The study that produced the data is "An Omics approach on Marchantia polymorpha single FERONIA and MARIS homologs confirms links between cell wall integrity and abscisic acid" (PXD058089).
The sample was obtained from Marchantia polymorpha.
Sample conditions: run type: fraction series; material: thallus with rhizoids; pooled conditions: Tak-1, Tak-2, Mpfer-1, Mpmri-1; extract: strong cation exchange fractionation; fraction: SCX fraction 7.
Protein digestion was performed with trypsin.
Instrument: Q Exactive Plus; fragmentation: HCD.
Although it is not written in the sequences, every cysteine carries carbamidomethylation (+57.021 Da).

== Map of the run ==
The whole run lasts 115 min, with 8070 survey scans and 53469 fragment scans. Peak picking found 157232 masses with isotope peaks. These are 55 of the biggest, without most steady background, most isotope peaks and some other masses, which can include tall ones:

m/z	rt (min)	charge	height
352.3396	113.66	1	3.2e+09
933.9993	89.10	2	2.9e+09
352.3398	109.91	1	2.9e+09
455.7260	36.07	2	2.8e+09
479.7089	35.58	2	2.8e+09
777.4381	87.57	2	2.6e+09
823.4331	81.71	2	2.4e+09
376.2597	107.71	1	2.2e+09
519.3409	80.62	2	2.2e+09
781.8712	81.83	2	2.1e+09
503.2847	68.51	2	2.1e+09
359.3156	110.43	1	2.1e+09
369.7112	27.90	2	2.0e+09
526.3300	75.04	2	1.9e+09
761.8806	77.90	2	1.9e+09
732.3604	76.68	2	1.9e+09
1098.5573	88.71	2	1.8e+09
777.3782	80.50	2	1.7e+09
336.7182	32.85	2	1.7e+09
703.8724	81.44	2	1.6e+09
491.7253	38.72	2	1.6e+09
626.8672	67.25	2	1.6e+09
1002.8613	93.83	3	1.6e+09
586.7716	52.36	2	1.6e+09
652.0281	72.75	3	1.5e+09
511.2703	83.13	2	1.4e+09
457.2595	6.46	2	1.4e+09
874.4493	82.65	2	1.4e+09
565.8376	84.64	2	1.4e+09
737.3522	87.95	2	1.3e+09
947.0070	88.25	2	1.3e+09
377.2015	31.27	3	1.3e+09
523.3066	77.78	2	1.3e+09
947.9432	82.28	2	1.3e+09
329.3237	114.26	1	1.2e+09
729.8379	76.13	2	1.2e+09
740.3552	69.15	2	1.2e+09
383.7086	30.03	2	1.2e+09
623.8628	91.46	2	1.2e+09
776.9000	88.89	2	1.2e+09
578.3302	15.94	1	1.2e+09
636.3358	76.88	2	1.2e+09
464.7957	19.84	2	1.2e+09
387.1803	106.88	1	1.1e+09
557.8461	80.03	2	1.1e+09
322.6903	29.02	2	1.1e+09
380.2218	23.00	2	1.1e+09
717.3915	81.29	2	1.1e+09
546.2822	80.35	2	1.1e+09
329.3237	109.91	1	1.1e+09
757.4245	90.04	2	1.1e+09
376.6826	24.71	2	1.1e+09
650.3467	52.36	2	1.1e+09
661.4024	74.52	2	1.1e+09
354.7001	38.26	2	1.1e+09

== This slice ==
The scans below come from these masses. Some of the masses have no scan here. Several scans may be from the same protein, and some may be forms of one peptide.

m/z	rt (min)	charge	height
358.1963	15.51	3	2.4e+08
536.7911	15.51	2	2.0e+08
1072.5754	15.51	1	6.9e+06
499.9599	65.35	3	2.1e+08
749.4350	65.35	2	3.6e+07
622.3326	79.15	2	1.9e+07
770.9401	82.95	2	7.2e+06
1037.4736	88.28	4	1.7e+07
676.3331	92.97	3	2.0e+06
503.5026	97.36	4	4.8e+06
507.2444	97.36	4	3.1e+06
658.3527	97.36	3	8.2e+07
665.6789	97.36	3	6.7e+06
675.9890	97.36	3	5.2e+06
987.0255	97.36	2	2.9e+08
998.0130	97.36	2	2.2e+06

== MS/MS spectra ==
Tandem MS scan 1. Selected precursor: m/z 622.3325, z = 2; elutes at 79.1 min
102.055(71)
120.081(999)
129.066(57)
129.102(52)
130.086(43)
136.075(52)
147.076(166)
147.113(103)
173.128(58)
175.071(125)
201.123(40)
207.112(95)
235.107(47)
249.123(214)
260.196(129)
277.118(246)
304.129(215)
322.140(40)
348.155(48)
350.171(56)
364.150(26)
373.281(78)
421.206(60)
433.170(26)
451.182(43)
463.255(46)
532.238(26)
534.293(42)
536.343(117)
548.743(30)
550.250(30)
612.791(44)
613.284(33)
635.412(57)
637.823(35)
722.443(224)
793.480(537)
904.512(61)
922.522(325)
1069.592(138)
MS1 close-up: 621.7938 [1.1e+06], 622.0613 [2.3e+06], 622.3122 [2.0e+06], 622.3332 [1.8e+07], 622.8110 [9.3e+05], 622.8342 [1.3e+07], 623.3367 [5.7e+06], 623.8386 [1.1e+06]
Sequences that fit:
  SSFEASVYILK (prob. 99%)
Protein: Elongation factor Tu (AXG93_1052s1180, A0A176VVX8)
Peak labels:
102.055(71) immonium E
120.081(999) immonium F
129.066(57) ?
129.102(52) y1-H2O
130.086(43) y1-NH3
136.075(52) immonium Y
147.076(166) a2
147.113(103) y1
173.128(58) ?
175.071(125) b2
201.123(40) ?
207.112(95) internal-SF-CO
235.107(47) internal-SF
249.123(214) internal-FE-CO
260.196(129) y2
277.118(246) internal-FE
304.129(215) b3-H2O
322.140(40) b3
348.155(48) internal-FEA
350.171(56) internal-SVY
364.150(26) internal-SFE
373.281(78) y3
421.206(60) internal-ASVY
433.170(26) b4-H2O
451.182(43) b4
463.255(46) internal-SVYI
532.238(26) ?
534.293(42) ?
536.343(117) y4
548.743(30) ?
550.250(30) ?
612.791(44) ?
613.284(33) ?
635.412(57) y5
637.823(35) ?
722.443(224) y6
793.480(537) y7
904.512(61) y8-H2O
922.522(325) y8
1069.592(138) y9

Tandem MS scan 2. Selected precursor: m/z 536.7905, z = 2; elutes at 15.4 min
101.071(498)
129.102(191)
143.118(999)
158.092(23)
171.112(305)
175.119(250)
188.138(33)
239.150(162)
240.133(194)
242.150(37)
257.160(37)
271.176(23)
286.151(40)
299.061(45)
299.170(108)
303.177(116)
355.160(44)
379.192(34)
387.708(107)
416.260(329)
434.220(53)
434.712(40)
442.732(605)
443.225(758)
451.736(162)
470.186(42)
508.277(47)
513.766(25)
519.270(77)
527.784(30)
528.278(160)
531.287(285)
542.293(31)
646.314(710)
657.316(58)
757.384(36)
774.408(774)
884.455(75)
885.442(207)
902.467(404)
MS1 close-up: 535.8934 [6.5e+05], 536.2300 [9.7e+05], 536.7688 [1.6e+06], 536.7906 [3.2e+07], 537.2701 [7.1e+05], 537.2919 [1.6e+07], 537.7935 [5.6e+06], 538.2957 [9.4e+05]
Sequences that fit:
  GIQKDDIQR (prob. 99%)
Protein: Elongation factor Tu (AXG93_1052s1180, A0A176VVX8)
Peak labels:
101.071(498) immonium Q
129.102(191) ?
143.118(999) a2
158.092(23) y1-NH3
171.112(305) b2
175.119(250) y1
188.138(33) ?
239.150(162) ?
240.133(194) ?
242.150(37) internal-IQ
257.160(37) internal-QK
271.176(23) a3
286.151(40) y2-NH3
299.061(45) ?
299.170(108) b3
303.177(116) y2
355.160(44) ?
379.192(34) y6-NH3^2
387.708(107) y6^2
416.260(329) y3
434.220(53) ?
434.712(40) ?
442.732(605) y7-H2O^2
443.225(758) y7-NH3^2
451.736(162) y7^2
470.186(42) ?
508.277(47) y8^2
513.766(25) ?
519.270(77) ?
527.784(30) p-H2O^2
528.278(160) p-NH3^2
531.287(285) y4
542.293(31) b5
646.314(710) y5
657.316(58) b6
757.384(36) y6-NH3
774.408(774) y6
884.455(75) y7-H2O
885.442(207) y7-NH3
902.467(404) y7

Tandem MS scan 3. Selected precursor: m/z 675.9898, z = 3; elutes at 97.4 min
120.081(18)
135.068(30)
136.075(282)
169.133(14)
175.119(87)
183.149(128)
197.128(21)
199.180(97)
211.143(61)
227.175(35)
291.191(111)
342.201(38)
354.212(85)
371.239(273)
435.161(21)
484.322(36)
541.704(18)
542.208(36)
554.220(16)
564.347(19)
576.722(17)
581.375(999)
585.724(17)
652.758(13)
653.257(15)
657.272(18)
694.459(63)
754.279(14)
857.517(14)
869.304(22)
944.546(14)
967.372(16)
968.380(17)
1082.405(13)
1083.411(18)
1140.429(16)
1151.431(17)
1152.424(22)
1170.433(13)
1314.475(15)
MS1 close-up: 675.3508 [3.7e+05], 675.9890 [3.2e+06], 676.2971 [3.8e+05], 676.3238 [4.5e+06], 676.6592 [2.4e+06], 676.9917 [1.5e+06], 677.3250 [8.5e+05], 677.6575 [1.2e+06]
Sequences that fit:
  ILDLMDNVDSYIPIPVR + an iron(III) ion in place of three protons (+52.911 Da) (site open) (prob. 90%)
Protein: Elongation factor Tu (AXG93_1052s1180, A0A176VVX8)
Peak labels:
120.081(18) ?
135.068(30) ?
136.075(282) immonium Y
169.133(14) internal-PV-CO
175.119(87) y1
183.149(128) internal-IP-CO
197.128(21) internal-PV
199.180(97) a2
211.143(61) internal-IP
227.175(35) b2
291.191(111) y5^2
342.201(38) b3
354.212(85) y3-NH3
371.239(273) y3
435.161(21) ?
484.322(36) y4
541.704(18) ?
542.208(36) ?
554.220(16) ?
564.347(19) y5-NH3
576.722(17) ?
581.375(999) y5
585.724(17) ?
652.758(13) ?
653.257(15) ?
657.272(18) ?
694.459(63) y6
754.279(14) ?
857.517(14) y7
869.304(22) ?
944.546(14) y8
967.372(16) b8
968.380(17) b8 iso1
1082.405(13) b9
1083.411(18) ?
1140.429(16) ?
1151.431(17) b10-H2O
1152.424(22) ?
1170.433(13) ?
1314.475(15) b11-H2O

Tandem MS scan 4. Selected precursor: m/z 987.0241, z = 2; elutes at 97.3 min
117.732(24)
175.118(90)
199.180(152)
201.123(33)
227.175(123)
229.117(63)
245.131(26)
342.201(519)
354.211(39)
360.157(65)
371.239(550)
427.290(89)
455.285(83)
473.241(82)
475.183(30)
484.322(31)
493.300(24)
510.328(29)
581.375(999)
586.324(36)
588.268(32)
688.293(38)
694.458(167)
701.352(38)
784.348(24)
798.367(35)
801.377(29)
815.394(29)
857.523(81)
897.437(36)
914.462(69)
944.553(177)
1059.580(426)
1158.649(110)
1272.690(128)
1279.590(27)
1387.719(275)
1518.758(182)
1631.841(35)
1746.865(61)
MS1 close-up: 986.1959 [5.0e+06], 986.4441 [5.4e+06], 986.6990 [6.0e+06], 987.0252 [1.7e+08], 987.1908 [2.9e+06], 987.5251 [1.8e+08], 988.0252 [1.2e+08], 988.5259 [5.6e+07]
Compared with scan 3, this peptide measures about 52.91 Da lighter. The peaks in common include scan 3's b3, y1, y3, y4, y5, y6, y7 and y8. Moved by the same mass: scan 3's b8 to 914.462.
Sequences that fit:
  ILDLMDNVDSYIPIPVR (prob. 99%)
Protein: Elongation factor Tu (AXG93_1052s1180, A0A176VVX8)
Peak labels:
117.732(24) ?
175.118(90) y1
199.180(152) a2
201.123(33) internal-LD-CO
227.175(123) b2
229.117(63) internal-LD
245.131(26) internal-LM
342.201(519) b3
354.211(39) y3-NH3
360.157(65) internal-DLM
371.239(550) y3
427.290(89) a4
455.285(83) b4
473.241(82) internal-LDLM
475.183(30) internal-DLMD
484.322(31) y4
493.300(24) ?
510.328(29) ?
581.375(999) y5
586.324(36) b5
588.268(32) ?
688.293(38) ?
694.458(167) y6
701.352(38) b6
784.348(24) ?
798.367(35) b7-NH3
801.377(29) ?
815.394(29) b7
857.523(81) y7
897.437(36) b8-NH3
914.462(69) b8
944.553(177) y8
1059.580(426) y9
1158.649(110) y10
1272.690(128) y11
1279.590(27) b11
1387.719(275) y12
1518.758(182) y13
1631.841(35) y14
1746.865(61) y15

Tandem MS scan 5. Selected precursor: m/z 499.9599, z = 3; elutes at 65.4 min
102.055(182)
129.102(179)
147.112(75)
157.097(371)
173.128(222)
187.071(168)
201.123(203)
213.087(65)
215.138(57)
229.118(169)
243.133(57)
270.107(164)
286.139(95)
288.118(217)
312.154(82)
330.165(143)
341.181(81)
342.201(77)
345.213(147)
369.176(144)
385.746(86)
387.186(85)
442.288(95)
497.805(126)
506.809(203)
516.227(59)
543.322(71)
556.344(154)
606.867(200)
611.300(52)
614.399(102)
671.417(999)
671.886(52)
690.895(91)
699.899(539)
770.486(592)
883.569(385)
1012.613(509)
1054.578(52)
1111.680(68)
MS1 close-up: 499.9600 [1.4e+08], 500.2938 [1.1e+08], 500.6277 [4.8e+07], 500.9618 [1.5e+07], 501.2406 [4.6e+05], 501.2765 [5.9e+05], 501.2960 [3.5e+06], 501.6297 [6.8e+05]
Sequences that fit:
  VGETVELVGLRPTK (prob. 99%)
Protein: Elongation factor Tu (AXG93_1052s1180, A0A176VVX8)
Peak labels:
102.055(182) immonium E
129.102(179) a2
147.112(75) y1
157.097(371) b2
173.128(222) internal-TV-CO
187.071(168) internal-GE
201.123(203) internal-TV
213.087(65) ?
215.138(57) internal-EL-CO
229.118(169) internal-VE
243.133(57) internal-EL
270.107(164) internal-GET-H2O
286.139(95) b3
288.118(217) internal-GET
312.154(82) internal-ETV-H2O
330.165(143) internal-ETV
341.181(81) ?
342.201(77) internal-VEL
345.213(147) y3
369.176(144) b4-H2O
385.746(86) y7^2
387.186(85) b4
442.288(95) y8^2
497.805(126) y9-H2O^2
506.809(203) y9^2
516.227(59) ?
543.322(71) ?
556.344(154) y10^2
606.867(200) y11^2
611.300(52) ?
614.399(102) y5
671.417(999) y6
671.886(52) ?
690.895(91) y13-H2O^2
699.899(539) y13^2
770.486(592) y7
883.569(385) y8
1012.613(509) y9
1054.578(52) ?
1111.680(68) y10

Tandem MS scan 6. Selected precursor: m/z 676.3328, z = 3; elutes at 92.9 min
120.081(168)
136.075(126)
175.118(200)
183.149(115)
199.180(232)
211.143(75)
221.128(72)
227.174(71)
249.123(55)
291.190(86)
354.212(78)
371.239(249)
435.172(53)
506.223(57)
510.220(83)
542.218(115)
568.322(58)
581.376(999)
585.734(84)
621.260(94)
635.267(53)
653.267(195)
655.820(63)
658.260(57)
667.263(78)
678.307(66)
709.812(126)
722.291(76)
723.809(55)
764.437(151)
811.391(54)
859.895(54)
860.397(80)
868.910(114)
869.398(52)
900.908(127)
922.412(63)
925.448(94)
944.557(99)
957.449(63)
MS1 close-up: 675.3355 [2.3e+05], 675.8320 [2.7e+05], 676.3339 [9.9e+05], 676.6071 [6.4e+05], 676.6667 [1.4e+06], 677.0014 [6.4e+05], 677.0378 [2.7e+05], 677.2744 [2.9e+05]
Sequences that fit:
  ILDLM[Oxidation]DNVDSYIPIPVR plus a calcium ion in place of two protons (+37.947 Da), site not determined (prob. 40%)
  anything else (prob. 60%)
Protein: Elongation factor Tu (AXG93_1052s1180, A0A176VVX8), if the peptide is right
Peak labels:
120.081(168) ?
136.075(126) immonium Y
175.118(200) y1
183.149(115) internal-IP-CO
199.180(232) a2
211.143(75) internal-IP
221.128(72) ?
227.174(71) b2
249.123(55) ?
291.190(86) y5^2
354.212(78) y3-NH3
371.239(249) y3
435.172(53) ?
506.223(57) ?
510.220(83) ?
542.218(115) ?
568.322(58) ?
581.376(999) y5
585.734(84) ?
621.260(94) ?
635.267(53) ?
653.267(195) ?
655.820(63) ?
658.260(57) ?
667.263(78) ?
678.307(66) ?
709.812(126) ?
722.291(76) ?
723.809(55) ?
764.437(151) ?
811.391(54) ?
859.895(54) ?
860.397(80) ?
868.910(114) y15-CH4SO^2
869.398(52) ?
900.908(127) y15^2
922.412(63) ?
925.448(94) y16-CH4SO^2
944.557(99) y8
957.449(63) y16^2

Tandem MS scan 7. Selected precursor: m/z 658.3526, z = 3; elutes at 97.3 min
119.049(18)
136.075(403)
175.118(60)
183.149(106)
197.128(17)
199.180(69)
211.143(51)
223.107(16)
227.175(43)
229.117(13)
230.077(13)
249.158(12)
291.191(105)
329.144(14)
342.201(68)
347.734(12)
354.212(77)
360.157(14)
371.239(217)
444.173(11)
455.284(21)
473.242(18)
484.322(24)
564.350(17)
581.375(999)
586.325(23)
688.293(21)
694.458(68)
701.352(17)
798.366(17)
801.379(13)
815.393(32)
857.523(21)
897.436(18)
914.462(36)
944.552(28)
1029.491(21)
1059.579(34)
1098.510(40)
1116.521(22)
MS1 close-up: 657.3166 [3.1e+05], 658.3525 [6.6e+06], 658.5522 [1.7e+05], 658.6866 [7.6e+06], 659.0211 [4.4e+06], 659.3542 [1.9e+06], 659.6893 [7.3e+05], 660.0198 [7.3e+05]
Same neutral mass as scan 4, at another charge and at about the same time. The peaks in common include scan 4's y1, y3, y4, y5, y6, y7, y8 and y9.
Sequences that fit:
  ILDLMDNVDSYIPIPVR (prob. 99%)
Protein: Elongation factor Tu (AXG93_1052s1180, A0A176VVX8)
Peak labels:
119.049(18) ?
136.075(403) immonium Y
175.118(60) y1
183.149(106) internal-IP-CO
197.128(17) internal-PV
199.180(69) a2
211.143(51) internal-IP
223.107(16) ?
227.175(43) b2
229.117(13) internal-LD
230.077(13) internal-DN
249.158(12) ?
291.191(105) y5^2
329.144(14) internal-DNV
342.201(68) b3
347.734(12) y6^2
354.212(77) y3-NH3
360.157(14) internal-DLM
371.239(217) y3
444.173(11) internal-DNVD
455.284(21) b4
473.242(18) internal-LDLM
484.322(24) y4
564.350(17) y5-NH3
581.375(999) y5
586.325(23) b5
688.293(21) ?
694.458(68) y6
701.352(17) b6
798.366(17) b7-NH3
801.379(13) ?
815.393(32) b7
857.523(21) y7
897.436(18) b8-NH3
914.462(36) b8
944.552(28) y8
1029.491(21) b9
1059.579(34) y9
1098.510(40) b10-H2O
1116.521(22) b10

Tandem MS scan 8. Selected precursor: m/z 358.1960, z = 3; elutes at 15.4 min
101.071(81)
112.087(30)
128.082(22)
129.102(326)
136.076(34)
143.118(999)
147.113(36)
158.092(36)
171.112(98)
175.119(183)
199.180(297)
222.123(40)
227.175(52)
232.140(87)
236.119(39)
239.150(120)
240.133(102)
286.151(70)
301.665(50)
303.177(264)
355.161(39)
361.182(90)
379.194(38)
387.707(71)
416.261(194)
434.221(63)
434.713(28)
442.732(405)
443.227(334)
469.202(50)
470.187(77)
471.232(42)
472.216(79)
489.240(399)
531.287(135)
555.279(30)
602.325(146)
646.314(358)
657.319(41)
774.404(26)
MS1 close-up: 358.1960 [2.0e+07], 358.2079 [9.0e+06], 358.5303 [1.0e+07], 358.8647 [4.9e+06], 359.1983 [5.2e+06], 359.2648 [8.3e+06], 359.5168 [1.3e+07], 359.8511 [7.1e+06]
The same neutral mass as scan 2, in a different charge state and at about the same time. Recurring here: that scan's b6, y1, y2, y3, y4, y5, y6 and y6^2.
Sequences that fit:
  GIQKDDIQR (prob. 99%)
Protein: Elongation factor Tu (AXG93_1052s1180, A0A176VVX8)
Peak labels:
101.071(81) immonium Q
112.087(30) immonium R-NH3
128.082(22) ?
129.102(326) ?
136.076(34) ?
143.118(999) a2
147.113(36) ?
158.092(36) y1-NH3
171.112(98) b2
175.119(183) y1
199.180(297) ?
222.123(40) ?
227.175(52) ?
232.140(87) ?
236.119(39) ?
239.150(120) ?
240.133(102) ?
286.151(70) y2-NH3
301.665(50) ?
303.177(264) y2
355.161(39) ?
361.182(90) ?
379.194(38) y6-NH3^2
387.707(71) y6^2
416.261(194) y3
434.221(63) ?
434.713(28) ?
442.732(405) y7-H2O^2
443.227(334) y7-NH3^2
469.202(50) ?
470.187(77) ?
471.232(42) ?
472.216(79) ?
489.240(399) ?
531.287(135) y4
555.279(30) ?
602.325(146) ?
646.314(358) y5
657.319(41) b6
774.404(26) y6

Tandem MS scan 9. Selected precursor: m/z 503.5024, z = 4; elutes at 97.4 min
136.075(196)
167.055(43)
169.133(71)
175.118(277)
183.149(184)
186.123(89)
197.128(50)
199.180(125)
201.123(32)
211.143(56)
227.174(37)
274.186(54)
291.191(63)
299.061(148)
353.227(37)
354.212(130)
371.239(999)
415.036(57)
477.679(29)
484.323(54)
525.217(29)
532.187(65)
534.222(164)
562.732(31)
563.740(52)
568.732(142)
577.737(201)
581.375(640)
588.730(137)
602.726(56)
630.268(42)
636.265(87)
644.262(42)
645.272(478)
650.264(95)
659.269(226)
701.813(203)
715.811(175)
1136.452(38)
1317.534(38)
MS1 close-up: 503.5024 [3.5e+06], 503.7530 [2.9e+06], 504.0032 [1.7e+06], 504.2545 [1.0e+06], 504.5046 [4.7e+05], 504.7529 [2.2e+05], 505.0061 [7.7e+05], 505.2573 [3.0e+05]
Sequences that fit:
  ILDLMDNVDSYIPIPVR with a calcium ion in place of two protons (+37.947 Da) (unlocalised) (prob. 40%)
  anything else (prob. 60%)
Protein: Elongation factor Tu (AXG93_1052s1180, A0A176VVX8), if the peptide is right
Peak labels:
136.075(196) immonium Y
167.055(43) ?
169.133(71) internal-PV-CO
175.118(277) y1
183.149(184) internal-IP-CO
186.123(89) y3^2
197.128(50) internal-PV
199.180(125) a2
201.123(32) ?
211.143(56) internal-IP
227.174(37) b2
274.186(54) y2
291.191(63) y5^2
299.061(148) ?
353.227(37) y3-H2O
354.212(130) y3-NH3
371.239(999) y3
415.036(57) ?
477.679(29) ?
484.323(54) y4
525.217(29) ?
532.187(65) ?
534.222(164) ?
562.732(31) ?
563.740(52) ?
568.732(142) ?
577.737(201) ?
581.375(640) y5
588.730(137) ?
602.726(56) ?
630.268(42) ?
636.265(87) ?
644.262(42) ?
645.272(478) ?
650.264(95) ?
659.269(226) ?
701.813(203) ?
715.811(175) ?
1136.452(38) b10-H2O
1317.534(38) b11

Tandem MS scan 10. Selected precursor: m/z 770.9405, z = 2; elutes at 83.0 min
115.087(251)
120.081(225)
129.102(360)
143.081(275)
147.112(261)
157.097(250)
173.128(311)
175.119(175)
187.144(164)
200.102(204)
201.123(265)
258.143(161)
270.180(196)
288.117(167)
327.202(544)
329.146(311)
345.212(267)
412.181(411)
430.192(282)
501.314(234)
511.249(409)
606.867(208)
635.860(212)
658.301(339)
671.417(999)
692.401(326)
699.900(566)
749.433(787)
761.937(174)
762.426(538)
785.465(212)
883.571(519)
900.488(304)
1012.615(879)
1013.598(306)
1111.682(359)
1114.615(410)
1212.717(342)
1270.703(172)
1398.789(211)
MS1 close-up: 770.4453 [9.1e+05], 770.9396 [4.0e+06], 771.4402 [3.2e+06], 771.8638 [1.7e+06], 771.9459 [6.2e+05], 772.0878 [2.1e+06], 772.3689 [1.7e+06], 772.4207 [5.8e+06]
Compared with scan 5, the neutral mass is about 43.01 Da heavier. The peaks in common include that scan's y1, y3, y6, y8, y9, y10, y11^2 and y13^2. Shifted by that mass: that scan's b2 to 200.102, b3 to 329.146, b4 to 430.192.
Sequences that fit:
  [Carbamyl]-VGETVELVGLRPTK (prob. 90%)
Protein: Elongation factor Tu (AXG93_1052s1180, A0A176VVX8)
Peak labels:
115.087(251) a1
120.081(225) ?
129.102(360) y1-H2O
143.081(275) b1
147.112(261) y1
157.097(250) internal-VG
173.128(311) internal-TV-CO
175.119(175) ?
187.144(164) ?
200.102(204) b2
201.123(265) internal-TV
258.143(161) ?
270.180(196) internal-LVG
288.117(167) internal-GET
327.202(544) y3-H2O
329.146(311) b3
345.212(267) y3
412.181(411) b4-H2O
430.192(282) b4
501.314(234) y4
511.249(409) b5-H2O
606.867(208) y11^2
635.860(212) ?
658.301(339) b6
671.417(999) y6
692.401(326) ?
699.900(566) y13^2
749.433(787) ?
761.937(174) p-H2O^2
762.426(538) p-NH3^2
785.465(212) ?
883.571(519) y8
900.488(304) ?
1012.615(879) y9
1013.598(306) ?
1111.682(359) y10
1114.615(410) ?
1212.717(342) y11
1270.703(172) ?
1398.789(211) y13

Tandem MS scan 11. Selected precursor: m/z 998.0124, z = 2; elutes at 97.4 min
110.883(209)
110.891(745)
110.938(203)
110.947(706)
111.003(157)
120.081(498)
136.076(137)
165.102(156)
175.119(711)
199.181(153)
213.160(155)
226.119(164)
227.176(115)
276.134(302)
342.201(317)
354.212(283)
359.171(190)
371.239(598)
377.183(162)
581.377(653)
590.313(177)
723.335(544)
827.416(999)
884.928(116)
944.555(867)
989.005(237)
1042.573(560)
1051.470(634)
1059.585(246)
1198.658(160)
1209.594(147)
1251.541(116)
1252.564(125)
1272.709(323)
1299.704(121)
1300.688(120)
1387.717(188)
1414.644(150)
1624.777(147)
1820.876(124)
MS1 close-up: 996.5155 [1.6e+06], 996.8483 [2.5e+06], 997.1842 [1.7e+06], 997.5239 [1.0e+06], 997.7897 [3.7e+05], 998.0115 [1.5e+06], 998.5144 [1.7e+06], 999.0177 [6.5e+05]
Against scan 7, this peptide measures about 21.97 Da heavier. Recurring here: that scan's b2, b3, y1, y3, y5, y8 and y9. Moved by the same mass: that scan's b6 to 723.335, b9 to 1051.470.
Sequences that fit:
  ILDLMDNVDSYIPIPVR + a sodium ion in place of a proton (+21.982 Da) (site open) (prob. 90%)
Protein: Elongation factor Tu (AXG93_1052s1180, A0A176VVX8)
Peak labels:
110.883(209) ?
110.891(745) ?
110.938(203) ?
110.947(706) ?
111.003(157) ?
120.081(498) ?
136.076(137) immonium Y
165.102(156) ?
175.119(711) y1
199.181(153) a2
213.160(155) ?
226.119(164) ?
227.176(115) b2
276.134(302) ?
342.201(317) b3
354.212(283) y3-NH3
359.171(190) ?
371.239(598) y3
377.183(162) ?
581.377(653) y5
590.313(177) ?
723.335(544) b6
827.416(999) y14^2
884.928(116) y15^2
944.555(867) y8
989.005(237) p-H2O^2
1042.573(560) ?
1051.470(634) b9
1059.585(246) y9
1198.658(160) ?
1209.594(147) ?
1251.541(116) ?
1252.564(125) ?
1272.709(323) y11
1299.704(121) ?
1300.688(120) ?
1387.717(188) ?
1414.644(150) b12
1624.777(147) b14
1820.876(124) ?

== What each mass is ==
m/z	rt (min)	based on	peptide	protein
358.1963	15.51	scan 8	GIQKDDIQR	Elongation factor Tu (A0A176VVX8)
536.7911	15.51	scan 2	GIQKDDIQR	Elongation factor Tu (A0A176VVX8)
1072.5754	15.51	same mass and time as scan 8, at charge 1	GIQKDDIQR	Elongation factor Tu (A0A176VVX8)
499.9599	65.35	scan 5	VGETVELVGLRPTK	Elongation factor Tu (A0A176VVX8)
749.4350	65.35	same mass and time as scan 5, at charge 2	VGETVELVGLRPTK	Elongation factor Tu (A0A176VVX8)
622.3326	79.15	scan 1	SSFEASVYILK	Elongation factor Tu (A0A176VVX8)
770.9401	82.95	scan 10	[Carbamyl]-VGETVELVGLRPTK	Elongation factor Tu (A0A176VVX8)
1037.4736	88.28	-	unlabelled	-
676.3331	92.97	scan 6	ILDLM[Oxidation]DNVDSYIPIPVR plus a calcium ion in place of two protons (+37.947 Da), site not determined (only a guess)	Elongation factor Tu (A0A176VVX8), if the peptide is right
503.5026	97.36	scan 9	ILDLMDNVDSYIPIPVR with a calcium ion in place of two protons (+37.947 Da) (unlocalised) (only a guess)	Elongation factor Tu (A0A176VVX8), if the peptide is right
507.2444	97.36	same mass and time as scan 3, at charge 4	ILDLMDNVDSYIPIPVR plus an iron(III) ion in place of three protons (+52.911 Da), site not determined	Elongation factor Tu (A0A176VVX8)
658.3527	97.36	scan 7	ILDLMDNVDSYIPIPVR	Elongation factor Tu (A0A176VVX8)
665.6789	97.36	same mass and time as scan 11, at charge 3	ILDLMDNVDSYIPIPVR with a sodium ion in place of a proton (+21.982 Da) (unlocalised)	Elongation factor Tu (A0A176VVX8)
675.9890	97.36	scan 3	ILDLMDNVDSYIPIPVR, carrying an iron(III) ion in place of three protons (+52.911 Da) at an undetermined site	Elongation factor Tu (A0A176VVX8)
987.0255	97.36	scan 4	ILDLMDNVDSYIPIPVR	Elongation factor Tu (A0A176VVX8)
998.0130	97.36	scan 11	ILDLMDNVDSYIPIPVR with a sodium ion in place of a proton (+21.982 Da) (unlocalised)	Elongation factor Tu (A0A176VVX8)

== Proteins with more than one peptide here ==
- Scans 1, 2, 3, 4, 5, 7, 8, 10 and 11: 4 peptides of Elongation factor Tu (AXG93_1052s1180, A0A176VVX8). These scans cover residues 311-327, 361-374, 403-411 and 425-435 of its 521 residues. Scans 6 and 9 may belong here too.